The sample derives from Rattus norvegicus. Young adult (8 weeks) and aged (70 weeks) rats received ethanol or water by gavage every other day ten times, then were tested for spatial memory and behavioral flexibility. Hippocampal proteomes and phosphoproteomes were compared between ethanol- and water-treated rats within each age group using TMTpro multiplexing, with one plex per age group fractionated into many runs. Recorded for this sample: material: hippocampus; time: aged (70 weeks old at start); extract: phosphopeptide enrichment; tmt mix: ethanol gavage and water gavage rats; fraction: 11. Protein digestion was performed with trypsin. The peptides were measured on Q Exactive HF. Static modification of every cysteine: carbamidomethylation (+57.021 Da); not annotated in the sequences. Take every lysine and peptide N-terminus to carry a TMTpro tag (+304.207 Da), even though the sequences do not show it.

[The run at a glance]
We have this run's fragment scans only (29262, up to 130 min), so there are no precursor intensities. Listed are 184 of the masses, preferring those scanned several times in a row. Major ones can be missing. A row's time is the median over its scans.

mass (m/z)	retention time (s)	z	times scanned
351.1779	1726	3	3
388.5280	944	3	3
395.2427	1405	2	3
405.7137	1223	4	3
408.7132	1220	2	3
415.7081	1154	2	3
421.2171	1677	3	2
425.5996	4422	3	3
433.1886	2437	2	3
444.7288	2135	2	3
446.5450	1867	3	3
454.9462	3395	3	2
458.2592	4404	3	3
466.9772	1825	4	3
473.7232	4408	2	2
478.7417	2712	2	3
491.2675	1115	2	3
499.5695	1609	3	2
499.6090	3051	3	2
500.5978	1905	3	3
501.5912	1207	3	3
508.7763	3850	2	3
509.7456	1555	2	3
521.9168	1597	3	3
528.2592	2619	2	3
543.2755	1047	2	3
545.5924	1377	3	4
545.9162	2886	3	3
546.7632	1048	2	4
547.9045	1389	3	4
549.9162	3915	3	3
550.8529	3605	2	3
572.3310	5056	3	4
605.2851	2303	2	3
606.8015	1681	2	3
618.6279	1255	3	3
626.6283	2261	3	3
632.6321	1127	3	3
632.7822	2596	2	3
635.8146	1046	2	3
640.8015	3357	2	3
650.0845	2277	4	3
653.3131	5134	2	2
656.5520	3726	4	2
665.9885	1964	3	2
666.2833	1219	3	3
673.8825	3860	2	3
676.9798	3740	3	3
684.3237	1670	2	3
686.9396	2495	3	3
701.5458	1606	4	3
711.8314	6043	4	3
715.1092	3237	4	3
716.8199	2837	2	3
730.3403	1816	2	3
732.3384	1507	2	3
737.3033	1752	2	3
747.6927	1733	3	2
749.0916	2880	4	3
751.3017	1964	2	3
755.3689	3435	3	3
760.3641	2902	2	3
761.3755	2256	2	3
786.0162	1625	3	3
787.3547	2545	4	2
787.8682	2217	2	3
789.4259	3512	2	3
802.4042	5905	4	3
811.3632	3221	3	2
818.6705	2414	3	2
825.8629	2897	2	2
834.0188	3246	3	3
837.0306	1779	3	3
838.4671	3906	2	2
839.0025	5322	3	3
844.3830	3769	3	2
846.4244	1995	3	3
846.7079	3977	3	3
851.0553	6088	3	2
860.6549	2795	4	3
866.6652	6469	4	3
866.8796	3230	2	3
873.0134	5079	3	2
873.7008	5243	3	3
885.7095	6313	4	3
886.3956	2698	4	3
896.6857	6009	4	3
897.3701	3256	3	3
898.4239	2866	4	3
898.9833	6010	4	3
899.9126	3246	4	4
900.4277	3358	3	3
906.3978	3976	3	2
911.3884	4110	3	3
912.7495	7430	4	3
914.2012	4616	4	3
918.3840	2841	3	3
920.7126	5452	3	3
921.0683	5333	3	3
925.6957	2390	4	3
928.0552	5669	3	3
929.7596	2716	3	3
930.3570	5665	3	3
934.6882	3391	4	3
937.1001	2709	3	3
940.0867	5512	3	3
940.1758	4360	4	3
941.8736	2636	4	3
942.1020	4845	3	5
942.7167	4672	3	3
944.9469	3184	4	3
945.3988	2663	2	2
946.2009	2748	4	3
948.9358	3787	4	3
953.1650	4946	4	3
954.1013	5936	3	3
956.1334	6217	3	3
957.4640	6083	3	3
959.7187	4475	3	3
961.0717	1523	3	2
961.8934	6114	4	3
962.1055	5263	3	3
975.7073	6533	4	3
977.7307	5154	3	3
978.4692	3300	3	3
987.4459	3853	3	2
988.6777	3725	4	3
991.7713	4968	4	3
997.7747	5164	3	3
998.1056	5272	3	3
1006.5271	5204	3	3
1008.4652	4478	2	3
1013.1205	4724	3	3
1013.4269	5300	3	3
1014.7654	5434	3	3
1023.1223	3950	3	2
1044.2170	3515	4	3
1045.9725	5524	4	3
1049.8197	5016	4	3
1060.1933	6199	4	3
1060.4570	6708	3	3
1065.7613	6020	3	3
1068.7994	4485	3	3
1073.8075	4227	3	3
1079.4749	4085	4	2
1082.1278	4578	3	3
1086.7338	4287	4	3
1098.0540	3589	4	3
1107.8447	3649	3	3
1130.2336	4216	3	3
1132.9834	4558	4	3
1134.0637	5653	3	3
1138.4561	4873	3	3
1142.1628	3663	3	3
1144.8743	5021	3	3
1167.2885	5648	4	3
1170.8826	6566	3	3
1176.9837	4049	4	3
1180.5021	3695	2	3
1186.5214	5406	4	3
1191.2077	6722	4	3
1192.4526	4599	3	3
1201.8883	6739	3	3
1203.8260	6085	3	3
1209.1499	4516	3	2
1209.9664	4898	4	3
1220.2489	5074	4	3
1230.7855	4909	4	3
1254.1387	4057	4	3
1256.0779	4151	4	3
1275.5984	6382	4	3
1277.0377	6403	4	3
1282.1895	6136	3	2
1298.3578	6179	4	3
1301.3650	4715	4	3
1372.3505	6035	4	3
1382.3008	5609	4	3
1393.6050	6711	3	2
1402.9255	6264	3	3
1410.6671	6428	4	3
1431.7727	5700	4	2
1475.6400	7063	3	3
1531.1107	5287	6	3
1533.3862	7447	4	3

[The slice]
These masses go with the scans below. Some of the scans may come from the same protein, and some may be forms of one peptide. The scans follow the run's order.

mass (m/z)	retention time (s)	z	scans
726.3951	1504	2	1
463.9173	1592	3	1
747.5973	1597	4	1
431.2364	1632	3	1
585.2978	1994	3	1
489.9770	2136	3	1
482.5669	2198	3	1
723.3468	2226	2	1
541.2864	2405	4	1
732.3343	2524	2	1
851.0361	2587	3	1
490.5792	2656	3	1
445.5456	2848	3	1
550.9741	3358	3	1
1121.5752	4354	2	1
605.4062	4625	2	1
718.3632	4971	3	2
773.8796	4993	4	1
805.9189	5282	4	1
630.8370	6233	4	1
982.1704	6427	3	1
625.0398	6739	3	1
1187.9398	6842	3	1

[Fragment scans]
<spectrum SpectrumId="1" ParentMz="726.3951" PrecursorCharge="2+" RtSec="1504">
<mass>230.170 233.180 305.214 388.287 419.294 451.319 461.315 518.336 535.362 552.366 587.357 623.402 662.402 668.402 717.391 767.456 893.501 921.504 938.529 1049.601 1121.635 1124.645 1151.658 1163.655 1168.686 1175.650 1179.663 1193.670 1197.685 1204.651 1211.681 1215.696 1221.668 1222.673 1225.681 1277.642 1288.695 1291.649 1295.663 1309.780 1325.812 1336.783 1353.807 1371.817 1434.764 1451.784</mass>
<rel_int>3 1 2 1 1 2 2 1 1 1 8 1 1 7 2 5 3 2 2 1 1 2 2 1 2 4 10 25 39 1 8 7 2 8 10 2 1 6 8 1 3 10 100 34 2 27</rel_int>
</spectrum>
Best hit: RGS[Phospho]GSATK
Match probability: 90%
Other contenders: n/a
Protein: Protein tyrosine phosphatase domain-containing protein 1 (Ptpdc1, A6J6Y8)
Annotation: 305.21 cleaved tag | 451.32 y1 | 461.32 b1 | 518.34 b2 | 552.37 y2 | 587.36 b3-H3PO4 | 623.40 y3 | 717.39 precursor-H2O²⁺ | 767.46 y5 | 893.50 y7-H3PO4 | 1451.78 precursor

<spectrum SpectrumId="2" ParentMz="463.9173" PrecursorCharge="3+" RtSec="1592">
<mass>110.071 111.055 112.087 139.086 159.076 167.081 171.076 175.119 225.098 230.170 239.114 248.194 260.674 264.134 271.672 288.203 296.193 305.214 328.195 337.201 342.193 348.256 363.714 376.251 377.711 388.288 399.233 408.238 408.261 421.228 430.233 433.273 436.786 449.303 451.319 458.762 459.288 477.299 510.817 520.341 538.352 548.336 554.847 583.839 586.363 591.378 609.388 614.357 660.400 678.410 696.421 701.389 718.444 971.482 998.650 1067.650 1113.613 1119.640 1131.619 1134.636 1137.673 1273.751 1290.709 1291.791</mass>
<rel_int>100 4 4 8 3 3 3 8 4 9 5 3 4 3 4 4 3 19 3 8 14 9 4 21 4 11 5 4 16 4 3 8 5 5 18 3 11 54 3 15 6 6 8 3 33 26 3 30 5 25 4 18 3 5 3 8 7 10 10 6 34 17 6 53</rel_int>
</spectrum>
Best hit: ATHS[Phospho]ASK
Match probability: 55%
Other contenders: ATHSAS[Phospho]K, 45%
Protein: Netrin receptor DCC (Dcc, Q63155)
Annotation under the best match: 110.07 imm(H) | 159.08 int AS | 239.11 int TH | 260.67 y2-H2O²⁺ | 296.19 y3-H2O²⁺ | 305.21 cleaved tag | 342.19 b4-H3PO4²⁺ | 348.26 a1 | 376.25 b1 | 377.71 b5-H3PO4²⁺ | 408.24 y5-H3PO4²⁺ | 421.23 b6-H3PO4²⁺ | 449.30 a2 | 451.32 y1 | 458.76 y6-H3PO4²⁺ | 459.29 b2-H2O | 477.30 b2 | 520.34 y2-H2O | 538.35 y2 | 586.36 a3 | 591.38 y3-H2O | 609.39 y3 | 614.36 b3 | 678.41 y4-H3PO4

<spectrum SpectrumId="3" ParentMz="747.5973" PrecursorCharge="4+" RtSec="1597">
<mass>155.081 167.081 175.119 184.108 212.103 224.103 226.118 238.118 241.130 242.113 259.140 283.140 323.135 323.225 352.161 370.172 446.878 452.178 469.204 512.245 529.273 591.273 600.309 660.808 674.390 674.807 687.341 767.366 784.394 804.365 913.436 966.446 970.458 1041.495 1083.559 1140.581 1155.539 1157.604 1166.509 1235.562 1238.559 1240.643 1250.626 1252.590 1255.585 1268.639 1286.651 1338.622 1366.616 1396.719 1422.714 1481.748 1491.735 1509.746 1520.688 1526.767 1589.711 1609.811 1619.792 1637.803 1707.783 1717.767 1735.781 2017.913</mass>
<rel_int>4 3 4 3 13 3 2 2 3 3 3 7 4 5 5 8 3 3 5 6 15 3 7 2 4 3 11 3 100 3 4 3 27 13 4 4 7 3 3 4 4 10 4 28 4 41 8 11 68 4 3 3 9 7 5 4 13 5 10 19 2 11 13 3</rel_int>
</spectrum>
Best hit: SRGS[Phospho]GHSQGQPGSQPNAGEPSAPQER
Match probability: 45%
Other contenders: S[Phospho]RGSGHSQGQPGSQPNAGEPSAPQER, 45%; SRGSGHS[Phospho]QGQPGSQPNAGEPSAPQER, 10%
Protein: Caskin-2 (Caskin2, A6HKQ8)
Annotation under the best match: 155.08 int PG | 175.12 y1 | 184.11 int PN-CO | 212.10 int PN | 224.10 int PGS-H2O | 226.12 int QP | 242.11 int PGS | 283.14 int GQP | 370.17 int QPGS | 469.20 int PNAGE | 512.25 y4-NH3 | 529.27 y4 | 591.27 b8²⁺ | 600.31 y5 | 674.39 b4-H3PO4 | 674.81 b10-H2O²⁺ | 687.34 y6 | 767.37 y7-NH3 | 784.39 y7 | 804.37 b13²⁺ | 913.44 y8 | 966.45 b6 | 970.46 y9 | 1041.50 y10 | 1083.56 b8-H3PO4 | 1140.58 b9-H3PO4 | 1155.54 y11 | 1235.56 y12-NH3 | 1238.56 b9 | 1252.59 y12 | 1268.64 b10-H3PO4 | 1338.62 a10 | 1366.62 b10 | 1422.71 b12-H3PO4 | 1509.75 b13-H3PO4 | 1520.69 b12 | 1589.71 b13-H2O | 1637.80 b14-H3PO4 | 1707.78 a14 | 1717.77 b14-H2O | 1735.78 b14 | 2017.91 b17

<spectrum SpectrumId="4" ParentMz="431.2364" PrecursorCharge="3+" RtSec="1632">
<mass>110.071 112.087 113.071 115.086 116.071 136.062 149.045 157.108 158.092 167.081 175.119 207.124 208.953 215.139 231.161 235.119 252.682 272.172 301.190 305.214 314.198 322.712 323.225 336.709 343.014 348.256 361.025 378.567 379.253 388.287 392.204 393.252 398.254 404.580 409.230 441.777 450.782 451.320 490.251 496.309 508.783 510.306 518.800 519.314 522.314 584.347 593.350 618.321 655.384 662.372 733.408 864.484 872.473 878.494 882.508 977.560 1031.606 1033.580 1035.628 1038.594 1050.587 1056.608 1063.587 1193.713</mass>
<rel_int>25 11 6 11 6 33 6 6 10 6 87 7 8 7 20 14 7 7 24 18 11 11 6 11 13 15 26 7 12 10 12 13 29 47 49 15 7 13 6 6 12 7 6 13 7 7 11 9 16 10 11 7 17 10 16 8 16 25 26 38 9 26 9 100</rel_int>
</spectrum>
Best hit: RAS[Phospho]ALPHR
Match probability: 99%
Other contenders: n/a
Protein: Heparan-alpha-glucosaminide N-acetyltransferase (Hgsnat, A0A8I5ZT54)
Annotation: 110.07 imm(H) | 112.09 imm(R-NH3) | 157.11 y1-H2O | 158.09 y1-NH3 | 175.12 y1 | 231.16 b1²⁺ | 301.19 b3-H3PO4²⁺ | 305.21 cleaved tag | 336.71 b4-H3PO4²⁺ | 392.20 y3-NH3 | 393.25 b5-H3PO4²⁺ | 409.23 y3 | 441.78 b6-H3PO4²⁺ | 510.31 b7-H3PO4²⁺ | 522.31 y4 | 593.35 y5 | 662.37 y6-H3PO4 | 733.41 y7-H3PO4

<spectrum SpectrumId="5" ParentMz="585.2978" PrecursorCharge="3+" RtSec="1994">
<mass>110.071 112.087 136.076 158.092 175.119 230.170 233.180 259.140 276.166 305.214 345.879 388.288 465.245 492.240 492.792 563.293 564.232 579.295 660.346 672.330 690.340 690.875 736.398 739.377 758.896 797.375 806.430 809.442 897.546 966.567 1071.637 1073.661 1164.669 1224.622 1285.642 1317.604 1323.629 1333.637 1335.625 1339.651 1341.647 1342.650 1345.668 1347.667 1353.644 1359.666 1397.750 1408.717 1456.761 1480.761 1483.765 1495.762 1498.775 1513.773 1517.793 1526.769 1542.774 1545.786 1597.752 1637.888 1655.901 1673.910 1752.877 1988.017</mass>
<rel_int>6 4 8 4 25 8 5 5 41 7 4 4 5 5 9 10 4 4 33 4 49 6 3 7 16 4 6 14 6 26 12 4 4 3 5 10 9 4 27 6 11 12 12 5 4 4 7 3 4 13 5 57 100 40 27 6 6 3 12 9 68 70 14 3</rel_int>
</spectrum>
Best hit: CKS[Phospho]PTSETR
Match probability: 98%
Other contenders: n/a
Protein: a variant or close relative of Syntaxin binding protein 5L (Stxbp5l, D3ZU84)
Annotation: 112.09 imm(R-NH3) | 158.09 y1-NH3 | 175.12 y1 | 259.14 y2-NH3 | 276.17 y2 | 305.21 cleaved tag | 465.25 b1 | 492.24 y4 | 579.30 precursor-H2O³⁺ | 672.33 y6-H2O | 690.34 y6 | 690.88 b7-H3PO4²⁺ | 897.55 b2 | 966.57 b3-H3PO4 | 1164.67 b5-H3PO4

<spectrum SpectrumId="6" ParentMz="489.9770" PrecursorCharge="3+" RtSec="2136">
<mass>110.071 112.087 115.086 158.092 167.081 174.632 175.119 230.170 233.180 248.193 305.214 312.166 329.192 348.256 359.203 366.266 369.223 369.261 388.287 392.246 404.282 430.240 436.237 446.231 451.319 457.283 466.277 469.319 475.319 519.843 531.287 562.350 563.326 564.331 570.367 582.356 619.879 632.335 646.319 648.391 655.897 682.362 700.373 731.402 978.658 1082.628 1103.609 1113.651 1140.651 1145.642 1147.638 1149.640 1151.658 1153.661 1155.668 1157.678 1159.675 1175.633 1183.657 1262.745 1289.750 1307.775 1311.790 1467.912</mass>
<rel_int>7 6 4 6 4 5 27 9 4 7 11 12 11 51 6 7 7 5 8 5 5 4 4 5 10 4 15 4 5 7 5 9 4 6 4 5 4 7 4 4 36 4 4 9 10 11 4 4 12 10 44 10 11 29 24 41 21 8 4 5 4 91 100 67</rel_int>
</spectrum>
Best hit: KVTTTPGR
Match probability: 90%
Other contenders: n/a
Protein: High mobility group protein HMG-I/HMG-Y (Hmga1, Q8K585)
Annotation: 112.09 imm(R-NH3) | 158.09 y1-NH3 | 175.12 y1 | 305.21 cleaved tag | 312.17 y3-NH3 | 329.19 y3 | 369.26 b1²⁺ | 430.24 y4 | 469.32 b3²⁺ | 519.84 b4²⁺ | 531.29 y5 | 570.37 b5²⁺ | 632.34 y6 | 731.40 y7 | 1467.91 precursor

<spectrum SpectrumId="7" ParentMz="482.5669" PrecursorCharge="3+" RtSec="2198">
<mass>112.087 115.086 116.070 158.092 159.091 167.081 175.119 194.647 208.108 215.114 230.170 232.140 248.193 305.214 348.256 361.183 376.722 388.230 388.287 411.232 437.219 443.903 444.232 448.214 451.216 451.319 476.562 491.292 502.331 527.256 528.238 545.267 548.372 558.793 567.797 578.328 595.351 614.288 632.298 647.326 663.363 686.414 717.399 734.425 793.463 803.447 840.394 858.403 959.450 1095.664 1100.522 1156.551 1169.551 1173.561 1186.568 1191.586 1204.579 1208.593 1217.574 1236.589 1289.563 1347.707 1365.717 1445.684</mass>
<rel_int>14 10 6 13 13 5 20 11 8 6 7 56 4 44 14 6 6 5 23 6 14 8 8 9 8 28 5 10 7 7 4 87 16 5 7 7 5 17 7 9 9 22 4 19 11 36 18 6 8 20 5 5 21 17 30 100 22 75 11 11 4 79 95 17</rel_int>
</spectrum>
Best hit: WSRS[Phospho]PSEGR
Match probability: 99%
Other contenders: n/a
Protein: Voltage-dependent P/Q-type calcium channel subunit alpha-1A (Cacna1a, P54282)
Annotation: 112.09 imm(R-NH3) | 158.09 y1-NH3 | 159.09 imm(W) | 175.12 y1 | 215.11 y2-NH3 | 232.14 y2 | 305.21 cleaved tag | 361.18 y3 | 448.21 y4 | 451.22 b4²⁺ | 476.56 precursor-H2O³⁺ | 491.29 b1 | 527.26 y5-H2O | 528.24 y5-NH3 | 545.27 y5 | 558.79 b7-H3PO4²⁺ | 578.33 b2 | 614.29 y6-H3PO4 | 717.40 b3-NH3 | 734.43 b3 | 803.45 b4-H3PO4 | 1445.68 precursor

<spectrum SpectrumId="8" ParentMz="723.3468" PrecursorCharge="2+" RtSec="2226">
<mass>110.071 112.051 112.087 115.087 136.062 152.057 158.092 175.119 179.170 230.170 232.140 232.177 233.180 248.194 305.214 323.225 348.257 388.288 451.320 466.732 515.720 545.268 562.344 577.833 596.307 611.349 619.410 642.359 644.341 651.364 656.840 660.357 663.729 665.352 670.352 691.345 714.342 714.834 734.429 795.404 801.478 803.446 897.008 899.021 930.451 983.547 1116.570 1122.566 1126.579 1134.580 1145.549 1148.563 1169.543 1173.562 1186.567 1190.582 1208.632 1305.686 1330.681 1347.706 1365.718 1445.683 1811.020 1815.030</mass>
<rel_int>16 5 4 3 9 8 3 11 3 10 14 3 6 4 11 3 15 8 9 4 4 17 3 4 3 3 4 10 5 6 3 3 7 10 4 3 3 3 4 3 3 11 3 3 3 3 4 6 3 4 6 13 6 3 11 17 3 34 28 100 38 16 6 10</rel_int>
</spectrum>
Same neutral mass as scan 7, in a different charge state and at about the same time. Recurring here: scan 7's b3, y1, y2 and y5.
Best hit: WSRS[Phospho]PSEGR
Match probability: 90%
Other contenders: n/a
Protein: Voltage-dependent P/Q-type calcium channel subunit alpha-1A (Cacna1a, P54282)
Annotation: 112.09 imm(R-NH3) | 158.09 y1-NH3 | 175.12 y1 | 232.14 y2 | 305.21 cleaved tag | 545.27 y5 | 714.34 precursor-H2O²⁺ | 714.83 precursor-NH3²⁺ | 734.43 b3 | 803.45 b4-H3PO4 | 1116.57 b7-H3PO4 | 1445.68 precursor

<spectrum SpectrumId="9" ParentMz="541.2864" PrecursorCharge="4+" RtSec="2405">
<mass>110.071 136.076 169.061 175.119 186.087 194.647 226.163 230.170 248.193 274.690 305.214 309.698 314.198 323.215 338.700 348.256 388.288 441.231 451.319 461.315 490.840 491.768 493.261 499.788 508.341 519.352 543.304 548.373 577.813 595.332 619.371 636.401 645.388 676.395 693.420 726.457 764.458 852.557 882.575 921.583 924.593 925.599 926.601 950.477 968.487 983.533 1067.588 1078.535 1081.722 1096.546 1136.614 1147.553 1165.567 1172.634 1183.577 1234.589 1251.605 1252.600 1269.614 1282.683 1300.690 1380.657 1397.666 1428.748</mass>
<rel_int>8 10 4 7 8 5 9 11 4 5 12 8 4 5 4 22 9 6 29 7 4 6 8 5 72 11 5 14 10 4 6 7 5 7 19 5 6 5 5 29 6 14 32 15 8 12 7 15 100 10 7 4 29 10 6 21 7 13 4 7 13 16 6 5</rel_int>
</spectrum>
Best hit: RPS[Phospho]VGSQSSQAGQGK
Match probability: 99%
Other contenders: n/a
Protein: Histone lysine demethylase PHF8 (Phf8, D4AD31)
Annotation: 186.09 int GQ | 226.16 y1²⁺ | 305.21 cleaved tag | 314.20 b3-H3PO4²⁺ | 338.70 y4-NH3²⁺ | 441.23 b5²⁺ | 451.32 y1 | 461.32 b1 | 499.79 b7-H3PO4²⁺ | 508.34 y2 | 543.30 b8-H3PO4²⁺ | 619.37 y3-NH3 | 636.40 y3 | 676.40 y4-NH3 | 693.42 y4 | 726.46 b4-H3PO4 | 764.46 y5 | 950.48 b6-H2O | 968.49 b6 | 1078.54 b7-H2O | 1096.55 b7 | 1165.57 b8-H2O | 1172.63 b9-H3PO4 | 1183.58 b8 | 1252.60 b9-H2O | 1300.69 b10-H3PO4 | 1380.66 b10-H2O | 1428.75 b12-H3PO4

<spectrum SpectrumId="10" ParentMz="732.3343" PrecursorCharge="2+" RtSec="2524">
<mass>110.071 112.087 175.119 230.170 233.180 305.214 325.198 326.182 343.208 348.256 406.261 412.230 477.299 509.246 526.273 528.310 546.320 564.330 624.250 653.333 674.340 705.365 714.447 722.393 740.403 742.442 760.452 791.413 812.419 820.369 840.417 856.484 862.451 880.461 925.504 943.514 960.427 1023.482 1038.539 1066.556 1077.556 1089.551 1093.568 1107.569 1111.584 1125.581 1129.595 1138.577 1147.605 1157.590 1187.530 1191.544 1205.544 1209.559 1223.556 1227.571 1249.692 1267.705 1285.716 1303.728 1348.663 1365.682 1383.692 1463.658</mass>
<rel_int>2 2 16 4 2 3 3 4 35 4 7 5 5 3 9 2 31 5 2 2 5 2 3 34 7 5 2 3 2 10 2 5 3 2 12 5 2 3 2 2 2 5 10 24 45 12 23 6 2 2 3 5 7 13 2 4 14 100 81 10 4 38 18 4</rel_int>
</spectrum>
Best hit: TAS[Phospho]PVNS[Phospho]PAR
Match probability: 99%
Other contenders: n/a
Protein: Fibronectin type III and SPRY domain-containing protein 1 (Fsd1, A0A9K3Y875)
Annotation: 112.09 imm(R-NH3) | 175.12 y1 | 305.21 cleaved tag | 325.20 y3-H2O | 326.18 y3-NH3 | 343.21 y3 | 406.26 b1 | 412.23 y4-H3PO4 | 477.30 b2 | 526.27 y5-H3PO4 | 546.32 b3-H3PO4 | 624.25 y5 | 722.39 y7-H3PO4 | 742.44 b5-H3PO4 | 812.42 a5 | 820.37 y7 | 840.42 b5 | 856.48 b6-H3PO4 | 960.43 y9-H3PO4 | 1023.48 b7-H3PO4 | 1463.66 precursor

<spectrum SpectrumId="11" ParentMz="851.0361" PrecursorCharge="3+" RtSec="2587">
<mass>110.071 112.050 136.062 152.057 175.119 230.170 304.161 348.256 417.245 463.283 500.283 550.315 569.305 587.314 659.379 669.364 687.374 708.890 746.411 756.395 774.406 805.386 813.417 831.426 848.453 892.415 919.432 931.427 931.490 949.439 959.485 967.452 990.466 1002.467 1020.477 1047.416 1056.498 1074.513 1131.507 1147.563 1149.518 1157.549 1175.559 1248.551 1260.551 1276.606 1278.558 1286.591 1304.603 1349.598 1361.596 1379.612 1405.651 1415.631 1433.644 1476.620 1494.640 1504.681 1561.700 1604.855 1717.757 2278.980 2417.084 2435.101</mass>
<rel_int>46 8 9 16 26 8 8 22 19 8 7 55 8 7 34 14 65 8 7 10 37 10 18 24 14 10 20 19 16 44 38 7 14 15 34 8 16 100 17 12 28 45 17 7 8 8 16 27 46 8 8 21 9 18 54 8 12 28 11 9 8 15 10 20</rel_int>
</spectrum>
Best hit: SASHSGQDTEEAGSSMST[Phospho]LER
Match probability: 85%
Other contenders: SASHSGQDTEEAGSSMS[Phospho]TLER, 10%
Protein: Netrin receptor DCC (Dcc, Q63155)
Annotation under the best match: 110.07 imm(H) | 175.12 y1 | 304.16 y2 | 417.25 y3 | 463.28 b2 | 500.28 y4-H3PO4 | 550.32 b3 | 587.31 y5-H3PO4 | 659.38 a4 | 669.36 b4-H2O | 687.37 b4 | 746.41 a5 | 756.40 b5-H2O | 774.41 b5 | 805.39 y7-H3PO4 | 813.42 b6-H2O | 831.43 b6 | 892.42 y8-H3PO4 | 931.49 a7 | 949.44 y9-H3PO4 | 959.49 b7 | 1020.48 y10-H3PO4 | 1047.42 y9 | 1056.50 b8-H2O | 1074.51 b8 | 1147.56 a9 | 1149.52 y11-H3PO4 | 1157.55 b9-H2O | 1175.56 b9 | 1276.61 a10 | 1278.56 y12-H3PO4 | 1286.59 b10-H2O | 1304.60 b10 | 1379.61 y13-H3PO4 | 1405.65 a11 | 1415.63 b11-H2O | 1433.64 b11 | 1494.64 y14-H3PO4 | 1504.68 b12 | 1561.70 b13 | 1717.76 b15-H2O

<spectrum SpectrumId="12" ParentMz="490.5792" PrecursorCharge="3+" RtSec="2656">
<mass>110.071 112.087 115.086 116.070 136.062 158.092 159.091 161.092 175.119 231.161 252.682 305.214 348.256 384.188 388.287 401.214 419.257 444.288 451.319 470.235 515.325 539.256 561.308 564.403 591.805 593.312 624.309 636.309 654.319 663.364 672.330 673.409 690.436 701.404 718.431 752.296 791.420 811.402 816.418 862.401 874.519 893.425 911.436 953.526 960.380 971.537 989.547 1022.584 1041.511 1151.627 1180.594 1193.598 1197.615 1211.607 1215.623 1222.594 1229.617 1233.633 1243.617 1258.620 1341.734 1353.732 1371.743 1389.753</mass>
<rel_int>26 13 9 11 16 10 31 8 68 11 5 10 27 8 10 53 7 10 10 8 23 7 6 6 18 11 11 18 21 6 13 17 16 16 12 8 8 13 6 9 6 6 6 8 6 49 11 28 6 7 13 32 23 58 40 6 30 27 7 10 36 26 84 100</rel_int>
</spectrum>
Best hit: RAWPSS[Phospho]PER
Match probability: 95%
Other contenders: n/a
Protein: Voltage-dependent P/Q-type calcium channel subunit alpha-1A (Cacna1a, P54282)
Annotation: 112.09 imm(R-NH3) | 158.09 y1-NH3 | 159.09 imm(W) | 175.12 y1 | 231.16 b1²⁺ | 305.21 cleaved tag | 384.19 y3-NH3 | 401.21 y3 | 470.24 y4-H3PO4 | 515.33 b2-NH3 | 654.32 y6-H3PO4 | 690.44 a3 | 701.40 b3-NH3 | 718.43 b3 | 752.30 y6 | 911.44 y8-H3PO4 | 971.54 b6-H3PO4

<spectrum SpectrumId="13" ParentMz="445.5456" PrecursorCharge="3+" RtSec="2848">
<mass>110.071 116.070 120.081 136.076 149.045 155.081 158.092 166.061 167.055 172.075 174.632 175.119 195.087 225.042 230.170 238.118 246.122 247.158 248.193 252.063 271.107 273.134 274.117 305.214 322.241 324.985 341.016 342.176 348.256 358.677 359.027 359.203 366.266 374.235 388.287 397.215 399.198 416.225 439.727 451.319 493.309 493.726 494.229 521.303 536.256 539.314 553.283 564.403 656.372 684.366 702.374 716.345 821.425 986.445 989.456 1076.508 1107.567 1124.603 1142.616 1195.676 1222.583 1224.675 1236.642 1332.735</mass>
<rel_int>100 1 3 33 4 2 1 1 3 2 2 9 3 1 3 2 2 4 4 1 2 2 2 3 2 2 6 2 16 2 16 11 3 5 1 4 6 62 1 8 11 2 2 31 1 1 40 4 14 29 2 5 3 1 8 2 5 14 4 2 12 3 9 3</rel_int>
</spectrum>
Best hit: S[Phospho]FYHGPSR
Match probability: 99%
Other contenders: n/a
Protein: Potassium channel subfamily T member 2 (Kcnt2, Q6UVM4)
Annotation: 110.07 imm(H) | 120.08 imm(F) | 136.08 imm(Y) | 155.08 int GP | 158.09 y1-NH3 | 175.12 y1 | 195.09 int HG | 305.21 cleaved tag | 342.18 y3-NH3 | 358.68 y6²⁺ | 359.20 y3 | 399.20 y4-NH3 | 416.23 y4 | 439.73 b5-H3PO4²⁺ | 521.30 b2-H3PO4 | 536.26 y5-NH3 | 553.28 y5 | 684.37 b3-H3PO4 | 716.35 y6 | 821.43 b4-H3PO4

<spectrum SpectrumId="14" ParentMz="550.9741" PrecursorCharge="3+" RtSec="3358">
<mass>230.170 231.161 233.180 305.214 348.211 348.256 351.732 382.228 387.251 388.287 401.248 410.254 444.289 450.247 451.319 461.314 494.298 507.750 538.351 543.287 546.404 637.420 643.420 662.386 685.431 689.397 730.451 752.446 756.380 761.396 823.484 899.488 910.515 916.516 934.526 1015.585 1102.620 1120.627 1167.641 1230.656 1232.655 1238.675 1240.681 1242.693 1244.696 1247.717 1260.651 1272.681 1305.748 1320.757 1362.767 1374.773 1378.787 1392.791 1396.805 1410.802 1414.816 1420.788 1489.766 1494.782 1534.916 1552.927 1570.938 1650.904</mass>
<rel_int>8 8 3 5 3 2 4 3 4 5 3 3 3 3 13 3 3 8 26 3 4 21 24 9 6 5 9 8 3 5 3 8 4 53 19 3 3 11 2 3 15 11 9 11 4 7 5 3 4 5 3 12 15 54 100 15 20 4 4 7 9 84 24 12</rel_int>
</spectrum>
Best hit: RLS[Phospho]SADVSK
Match probability: 95%
Other contenders: n/a
Protein: Syntaxin binding protein 5L (Stxbp5l, D3ZU84)
Annotation: 231.16 b1²⁺ | 305.21 cleaved tag | 401.25 b5-H3PO4²⁺ | 451.32 y1 | 461.31 b1 | 507.75 b6²⁺ | 538.35 y2 | 546.40 a2 | 637.42 y3 | 643.42 b3-H3PO4 | 730.45 b4-H3PO4 | 752.45 y4 | 823.48 y5 | 910.52 y6 | 916.52 b6-H3PO4 | 1015.59 b7-H3PO4 | 1102.62 b8-H3PO4 | 1650.90 precursor

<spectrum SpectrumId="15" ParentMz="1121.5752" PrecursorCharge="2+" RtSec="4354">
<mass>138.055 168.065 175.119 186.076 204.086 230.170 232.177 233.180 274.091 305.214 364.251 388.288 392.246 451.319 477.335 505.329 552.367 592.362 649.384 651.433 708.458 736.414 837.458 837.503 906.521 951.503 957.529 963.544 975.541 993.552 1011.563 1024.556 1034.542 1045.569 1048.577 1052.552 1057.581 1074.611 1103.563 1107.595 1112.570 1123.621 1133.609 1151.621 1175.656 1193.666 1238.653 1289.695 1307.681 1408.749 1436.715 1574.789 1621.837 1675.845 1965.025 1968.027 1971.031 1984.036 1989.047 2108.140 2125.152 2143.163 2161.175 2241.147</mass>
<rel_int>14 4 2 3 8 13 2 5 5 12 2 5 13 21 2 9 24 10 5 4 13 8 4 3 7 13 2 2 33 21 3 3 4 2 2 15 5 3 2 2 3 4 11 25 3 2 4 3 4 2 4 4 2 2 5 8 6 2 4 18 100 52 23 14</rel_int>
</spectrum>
Best hit: SLSGSTNTVSS[Phospho]EGVTK
Match probability: 98%
Other contenders: n/a
Protein: Syntaxin binding protein 5L (Stxbp5l, D3ZU84)
Annotation: 305.21 cleaved tag | 364.25 a1 | 392.25 b1 | 451.32 y1 | 477.34 a2 | 505.33 b2 | 552.37 y2 | 592.36 b3 | 649.38 b4 | 651.43 y3 | 708.46 y4 | 736.41 b5 | 837.46 b6 | 837.50 y5 | 906.52 y6-H3PO4 | 951.50 b7 | 993.55 y7-H3PO4 | 1024.56 a8 | 1034.54 b8-H2O | 1052.55 b8 | 1112.57 precursor-H2O²⁺ | 1123.62 a9 | 1133.61 b9-H2O | 1151.62 b9 | 1193.67 y9-H3PO4 | 1238.65 b10 | 1307.68 b11-H3PO4 | 1408.75 y11-H3PO4 | 1436.72 b12-H3PO4

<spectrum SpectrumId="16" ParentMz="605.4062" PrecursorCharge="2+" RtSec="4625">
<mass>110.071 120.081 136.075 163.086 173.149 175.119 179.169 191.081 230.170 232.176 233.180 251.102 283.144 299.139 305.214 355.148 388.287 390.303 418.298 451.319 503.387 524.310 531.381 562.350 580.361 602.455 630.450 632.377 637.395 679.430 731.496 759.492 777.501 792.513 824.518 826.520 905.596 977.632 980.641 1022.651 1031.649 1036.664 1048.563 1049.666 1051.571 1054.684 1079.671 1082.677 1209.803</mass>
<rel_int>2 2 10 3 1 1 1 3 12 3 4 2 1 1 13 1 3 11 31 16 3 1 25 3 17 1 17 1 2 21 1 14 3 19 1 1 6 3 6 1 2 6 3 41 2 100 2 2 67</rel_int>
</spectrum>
Best hit: no confident match

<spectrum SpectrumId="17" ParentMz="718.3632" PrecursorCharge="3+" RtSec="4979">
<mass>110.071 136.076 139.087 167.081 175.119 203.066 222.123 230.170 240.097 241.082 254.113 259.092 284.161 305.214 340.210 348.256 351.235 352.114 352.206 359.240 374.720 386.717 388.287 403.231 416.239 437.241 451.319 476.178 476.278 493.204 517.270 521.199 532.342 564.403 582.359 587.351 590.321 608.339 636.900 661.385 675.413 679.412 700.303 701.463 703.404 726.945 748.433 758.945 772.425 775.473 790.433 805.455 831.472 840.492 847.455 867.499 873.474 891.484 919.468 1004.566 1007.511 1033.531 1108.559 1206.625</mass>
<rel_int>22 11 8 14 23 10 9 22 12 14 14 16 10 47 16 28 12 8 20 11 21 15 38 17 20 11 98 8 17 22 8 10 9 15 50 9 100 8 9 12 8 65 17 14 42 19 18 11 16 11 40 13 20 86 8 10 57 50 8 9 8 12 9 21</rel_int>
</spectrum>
Best hit: GNNLSTISDTS[Phospho]PMK
Match probability: 98%
Other contenders: n/a
Protein: Voltage-dependent P/Q-type calcium channel subunit alpha-1A (Cacna1a, P54282)
Annotation: 203.07 int SD | 305.21 cleaved tag | 340.21 y3²⁺ | 374.72 y4-H3PO4²⁺ | 451.32 y1 | 476.28 b2 | 582.36 y2 | 590.32 b3 | 675.41 a4 | 679.41 y3 | 703.40 b4 | 748.43 y4-H3PO4 | 772.43 b5-H2O | 790.43 b5 | 873.47 b6-H2O | 891.48 b6 | 1004.57 b7 | 1206.63 b9

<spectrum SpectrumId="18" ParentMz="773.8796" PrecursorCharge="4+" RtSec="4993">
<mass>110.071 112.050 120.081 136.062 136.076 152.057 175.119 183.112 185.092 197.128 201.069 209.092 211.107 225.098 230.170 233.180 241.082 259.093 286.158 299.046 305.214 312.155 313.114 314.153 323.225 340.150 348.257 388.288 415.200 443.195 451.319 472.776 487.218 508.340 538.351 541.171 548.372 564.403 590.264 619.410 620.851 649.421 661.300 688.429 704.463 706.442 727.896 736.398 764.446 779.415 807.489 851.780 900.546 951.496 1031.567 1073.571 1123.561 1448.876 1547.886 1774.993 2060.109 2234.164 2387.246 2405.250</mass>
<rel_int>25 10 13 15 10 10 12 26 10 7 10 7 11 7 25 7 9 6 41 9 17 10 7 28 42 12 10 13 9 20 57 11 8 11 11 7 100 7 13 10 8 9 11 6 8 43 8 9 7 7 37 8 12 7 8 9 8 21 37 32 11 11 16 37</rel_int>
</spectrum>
Best hit: MS[Phospho]LEFATGDGTQPNGGLSHTGTPK as its M+1 isotope
Match probability: 90%
Other contenders: n/a
Annotation: 110.07 imm(H) | 120.08 imm(F) | 305.21 cleaved tag | 451.32 y1 | 472.78 y6²⁺ | 548.37 y2 | 620.85 y10-H2O²⁺ | 649.42 y3 | 688.43 y4-H2O | 706.44 y4 | 807.49 y5

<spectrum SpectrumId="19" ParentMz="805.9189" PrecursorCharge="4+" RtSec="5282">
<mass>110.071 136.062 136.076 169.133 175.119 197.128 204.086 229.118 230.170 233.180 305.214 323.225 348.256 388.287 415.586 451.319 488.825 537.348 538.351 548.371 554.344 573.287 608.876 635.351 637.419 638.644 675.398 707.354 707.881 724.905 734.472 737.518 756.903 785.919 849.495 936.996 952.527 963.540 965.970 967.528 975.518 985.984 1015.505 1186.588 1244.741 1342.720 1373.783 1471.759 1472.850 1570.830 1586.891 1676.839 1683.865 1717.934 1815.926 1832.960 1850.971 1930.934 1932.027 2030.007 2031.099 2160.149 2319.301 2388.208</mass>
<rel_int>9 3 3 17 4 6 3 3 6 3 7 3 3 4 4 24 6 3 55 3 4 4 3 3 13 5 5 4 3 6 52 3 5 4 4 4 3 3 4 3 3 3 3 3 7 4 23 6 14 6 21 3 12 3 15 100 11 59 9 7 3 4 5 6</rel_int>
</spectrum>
Best hit: KAVS[Phospho]MHEVNMDVVENDPVSK
Match probability: 99%
Other contenders: n/a
Protein: Sodium/calcium exchanger 1 (Slc8a1, Q01728)
Annotation: 110.07 imm(H) | 169.13 int PV-CO | 197.13 int PV | 229.12 int EV | 305.21 cleaved tag | 451.32 y1 | 488.83 b4-H3PO4²⁺ | 538.35 y2 | 554.34 b5-H3PO4²⁺ | 637.42 y3 | 734.47 y4 | 737.52 b1 | 785.92 b8²⁺ | 849.50 y5 | 963.54 y6 | 965.97 b11²⁺ | 1015.51 b12²⁺ | 1186.59 b15²⁺ | 1244.74 b6-H3PO4 | 1342.72 b6 | 1373.78 b7-H3PO4 | 1471.76 b7 | 1472.85 b8-H3PO4 | 1570.83 b8 | 1586.89 b9-H3PO4 | 1717.93 b10-H3PO4 | 1815.93 b10 | 1832.96 b11-H3PO4 | 1930.93 b11 | 1932.03 b12-H3PO4 | 2030.01 b12 | 2031.10 b13-H3PO4 | 2160.15 b14-H3PO4

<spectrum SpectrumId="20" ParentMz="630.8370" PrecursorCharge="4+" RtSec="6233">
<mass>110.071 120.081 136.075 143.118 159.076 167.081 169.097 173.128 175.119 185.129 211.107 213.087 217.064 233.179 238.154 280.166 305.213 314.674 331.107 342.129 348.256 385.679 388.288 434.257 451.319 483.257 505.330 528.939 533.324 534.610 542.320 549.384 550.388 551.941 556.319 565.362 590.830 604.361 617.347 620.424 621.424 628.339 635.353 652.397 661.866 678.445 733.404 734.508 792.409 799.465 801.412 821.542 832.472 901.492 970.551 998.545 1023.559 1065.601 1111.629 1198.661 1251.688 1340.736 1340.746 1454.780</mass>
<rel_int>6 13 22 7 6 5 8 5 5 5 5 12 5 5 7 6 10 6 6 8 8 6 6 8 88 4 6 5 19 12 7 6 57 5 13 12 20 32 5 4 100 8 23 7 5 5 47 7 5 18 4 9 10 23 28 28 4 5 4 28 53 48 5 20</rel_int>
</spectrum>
Best hit: EVAEVS[Phospho]PLSAANM[Oxidation]SIAVK
Match probability: 98%
Other contenders: n/a
Protein: Voltage-dependent P/Q-type calcium channel subunit alpha-1A (Cacna1a, P54282)
Annotation: 159.08 int SA | 185.13 int IA | 305.21 cleaved tag | 434.26 b1 | 451.32 y1 | 505.33 a2 | 533.32 b2 | 550.39 y2 | 604.36 b3 | 621.42 y3 | 733.40 b4 | 734.51 y4 | 821.54 y5 | 832.47 b5 | 901.49 b6-H3PO4 | 998.55 b7-H3PO4 | 1065.60 y7-NH3 | 1111.63 b8-H3PO4 | 1198.66 b9-H3PO4 | 1340.74 b11-H3PO4 | 1454.78 b12-H3PO4

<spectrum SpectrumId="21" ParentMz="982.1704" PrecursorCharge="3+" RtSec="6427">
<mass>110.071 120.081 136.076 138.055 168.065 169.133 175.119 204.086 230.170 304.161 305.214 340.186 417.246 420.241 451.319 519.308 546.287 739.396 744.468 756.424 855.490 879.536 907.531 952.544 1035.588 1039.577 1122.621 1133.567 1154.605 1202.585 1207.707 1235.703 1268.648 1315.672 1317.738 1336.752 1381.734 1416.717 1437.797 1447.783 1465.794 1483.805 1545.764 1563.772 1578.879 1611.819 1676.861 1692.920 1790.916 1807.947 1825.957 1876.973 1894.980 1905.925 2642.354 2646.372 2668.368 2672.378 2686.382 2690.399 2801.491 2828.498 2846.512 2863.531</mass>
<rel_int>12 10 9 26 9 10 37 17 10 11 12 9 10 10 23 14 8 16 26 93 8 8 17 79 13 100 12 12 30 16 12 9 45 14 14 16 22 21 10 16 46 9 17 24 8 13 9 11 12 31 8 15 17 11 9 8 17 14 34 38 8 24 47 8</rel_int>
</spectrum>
Best hit: IRTS[Phospho]YQSLTELNDSPVPLELER
Match probability: 75%
Other contenders: IRT[Phospho]SYQSLTELNDSPVPLELER, 25%
Protein: Syntaxin binding protein 5L (Stxbp5l, D3ZU84)
Annotation under the best match: 136.08 imm(Y) | 175.12 y1 | 304.16 y2 | 305.21 cleaved tag | 340.19 int PLE | 417.25 y3 | 546.29 y4 | 739.40 y6-NH3 | 744.47 b4-H3PO4 | 756.42 y6 | 855.49 y7 | 907.53 b5-H3PO4 | 952.54 y8 | 1035.59 b6-H3PO4 | 1039.58 y9 | 1122.62 b7-H3PO4 | 1133.57 b6 | 1154.61 y10 | 1202.59 b7-H2O | 1235.70 b8-H3PO4 | 1268.65 y11 | 1315.67 b8-H2O | 1336.75 b9-H3PO4 | 1381.73 y12 | 1416.72 b9-H2O | 1465.79 b10-H3PO4 | 1545.76 b10-H2O | 1563.77 b10 | 1578.88 b11-H3PO4 | 1611.82 y14 | 1676.86 b11 | 1692.92 b12-H3PO4 | 1807.95 b13-H3PO4 | 1894.98 b14-H3PO4 | 1905.93 b13

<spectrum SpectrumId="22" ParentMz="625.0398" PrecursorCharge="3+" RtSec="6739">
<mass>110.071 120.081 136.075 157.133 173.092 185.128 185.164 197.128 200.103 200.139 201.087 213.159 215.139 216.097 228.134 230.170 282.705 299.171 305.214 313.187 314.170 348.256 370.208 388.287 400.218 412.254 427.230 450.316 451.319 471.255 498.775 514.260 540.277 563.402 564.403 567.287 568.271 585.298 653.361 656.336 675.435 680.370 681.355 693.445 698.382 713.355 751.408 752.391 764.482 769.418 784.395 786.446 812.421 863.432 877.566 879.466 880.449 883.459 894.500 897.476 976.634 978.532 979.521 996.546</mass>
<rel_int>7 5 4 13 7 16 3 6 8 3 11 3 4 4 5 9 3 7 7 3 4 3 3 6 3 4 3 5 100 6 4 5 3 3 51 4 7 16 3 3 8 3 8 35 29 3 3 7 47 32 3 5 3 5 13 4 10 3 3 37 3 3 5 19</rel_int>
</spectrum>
Best hit: unassigned

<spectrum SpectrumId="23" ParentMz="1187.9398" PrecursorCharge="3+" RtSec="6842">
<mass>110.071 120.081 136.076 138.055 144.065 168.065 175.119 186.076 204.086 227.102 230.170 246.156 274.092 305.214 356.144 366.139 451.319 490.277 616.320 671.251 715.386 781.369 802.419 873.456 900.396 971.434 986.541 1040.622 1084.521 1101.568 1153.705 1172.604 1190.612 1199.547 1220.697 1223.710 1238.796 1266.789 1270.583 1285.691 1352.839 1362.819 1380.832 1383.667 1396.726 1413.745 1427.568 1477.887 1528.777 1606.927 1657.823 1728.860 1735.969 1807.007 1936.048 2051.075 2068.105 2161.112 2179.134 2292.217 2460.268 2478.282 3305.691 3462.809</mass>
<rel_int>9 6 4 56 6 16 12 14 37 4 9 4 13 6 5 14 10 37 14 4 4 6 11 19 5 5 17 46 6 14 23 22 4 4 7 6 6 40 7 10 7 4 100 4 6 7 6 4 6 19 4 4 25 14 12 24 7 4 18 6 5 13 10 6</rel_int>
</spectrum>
Best hit: SKTDLLNPEEAEDQLADIASVGS[Phospho]PFAR
Match probability: 99%
Other contenders: n/a
Protein: Voltage-dependent P/Q-type calcium channel subunit alpha-1A (Cacna1a, P54282)
Annotation: 120.08 imm(F) | 175.12 y1 | 227.10 int PE | 246.16 y2 | 305.21 cleaved tag | 356.14 int PEE | 490.28 y4 | 616.32 y6-H3PO4 | 671.25 int PEEAED | 715.39 y7-H3PO4 | 802.42 y8-H3PO4 | 873.46 y9-H3PO4 | 900.40 y8 | 971.43 y9 | 986.54 y10-H3PO4 | 1040.62 b4 | 1084.52 y10 | 1101.57 y11-H3PO4 | 1153.71 b5 | 1172.60 y12-H3PO4 | 1199.55 y11 | 1238.80 a6 | 1266.79 b6 | 1270.58 y12 | 1285.69 y13-H3PO4 | 1352.84 a7 | 1362.82 b7-H2O | 1380.83 b7 | 1383.67 y13 | 1413.75 y14-H3PO4 | 1477.89 b8 | 1528.78 y15-H3PO4 | 1606.93 b9 | 1657.82 y16-H3PO4 | 1728.86 y17-H3PO4 | 1735.97 b10 | 1807.01 b11 | 1936.05 b12 | 2051.08 b13 | 2161.11 b14-H2O | 2179.13 b14 | 2292.22 b15 | 2460.27 b17-H2O | 2478.28 b17

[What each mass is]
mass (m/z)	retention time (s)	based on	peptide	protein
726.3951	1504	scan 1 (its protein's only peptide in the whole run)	RGS[Phospho]GSATK	Ptpdc1 (rests on one peptide)
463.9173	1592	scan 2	ATHS[Phospho]ASK (site uncertain)	Dcc
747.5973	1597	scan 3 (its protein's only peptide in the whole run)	SRGS[Phospho]GHSQGQPGSQPNAGEPSAPQER (site uncertain)	Caskin2 (rests on one peptide)
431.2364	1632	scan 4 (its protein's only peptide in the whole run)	RAS[Phospho]ALPHR	Hgsnat (rests on one peptide)
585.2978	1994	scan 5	CKS[Phospho]PTSETR	a variant or close relative of Stxbp5l
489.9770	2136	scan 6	KVTTTPGR	Hmga1
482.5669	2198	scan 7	WSRS[Phospho]PSEGR	Cacna1a
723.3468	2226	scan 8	WSRS[Phospho]PSEGR	Cacna1a
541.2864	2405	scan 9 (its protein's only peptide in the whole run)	RPS[Phospho]VGSQSSQAGQGK	Phf8 (rests on one peptide)
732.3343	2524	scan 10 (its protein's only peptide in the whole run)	TAS[Phospho]PVNS[Phospho]PAR	Fsd1 (rests on one peptide)
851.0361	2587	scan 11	SASHSGQDTEEAGSSMST[Phospho]LER (site uncertain)	Dcc
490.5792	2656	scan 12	RAWPSS[Phospho]PER	Cacna1a
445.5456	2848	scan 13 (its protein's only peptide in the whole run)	S[Phospho]FYHGPSR	Kcnt2 (rests on one peptide)
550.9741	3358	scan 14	RLS[Phospho]SADVSK	Stxbp5l
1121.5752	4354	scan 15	SLSGSTNTVSS[Phospho]EGVTK	Stxbp5l
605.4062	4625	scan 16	unknown	-
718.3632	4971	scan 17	GNNLSTISDTS[Phospho]PMK	Cacna1a
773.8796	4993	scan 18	MS[Phospho]LEFATGDGTQPNGGLSHTGTPK as its M+1 isotope	-
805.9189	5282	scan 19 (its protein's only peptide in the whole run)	KAVS[Phospho]MHEVNMDVVENDPVSK	Slc8a1 (rests on one peptide)
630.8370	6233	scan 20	EVAEVS[Phospho]PLSAANM[Oxidation]SIAVK	Cacna1a
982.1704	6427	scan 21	IRTS[Phospho]YQSLTELNDSPVPLELER (site uncertain)	Stxbp5l
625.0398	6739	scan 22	unknown	-
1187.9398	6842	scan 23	SKTDLLNPEEAEDQLADIASVGS[Phospho]PFAR	Cacna1a

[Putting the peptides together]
- Scans 2 and 11: 2 peptides of Netrin receptor DCC (Dcc, Q63155). These scans cover residues 1134-1140 and 1202-1222 of its 1445 residues.
- Scans 5, 14, 15 and 21: 4 peptides of Syntaxin binding protein 5L (Stxbp5l, D3ZU84) or of its close relatives.
- Scans 7, 8, 12, 17, 20 and 23: 5 peptides of Voltage-dependent P/Q-type calcium channel subunit alpha-1A (Cacna1a, P54282). These scans cover residues 431-457, 747-764, 862-870, 2061-2074 and 2197-2205 of its 2212 residues.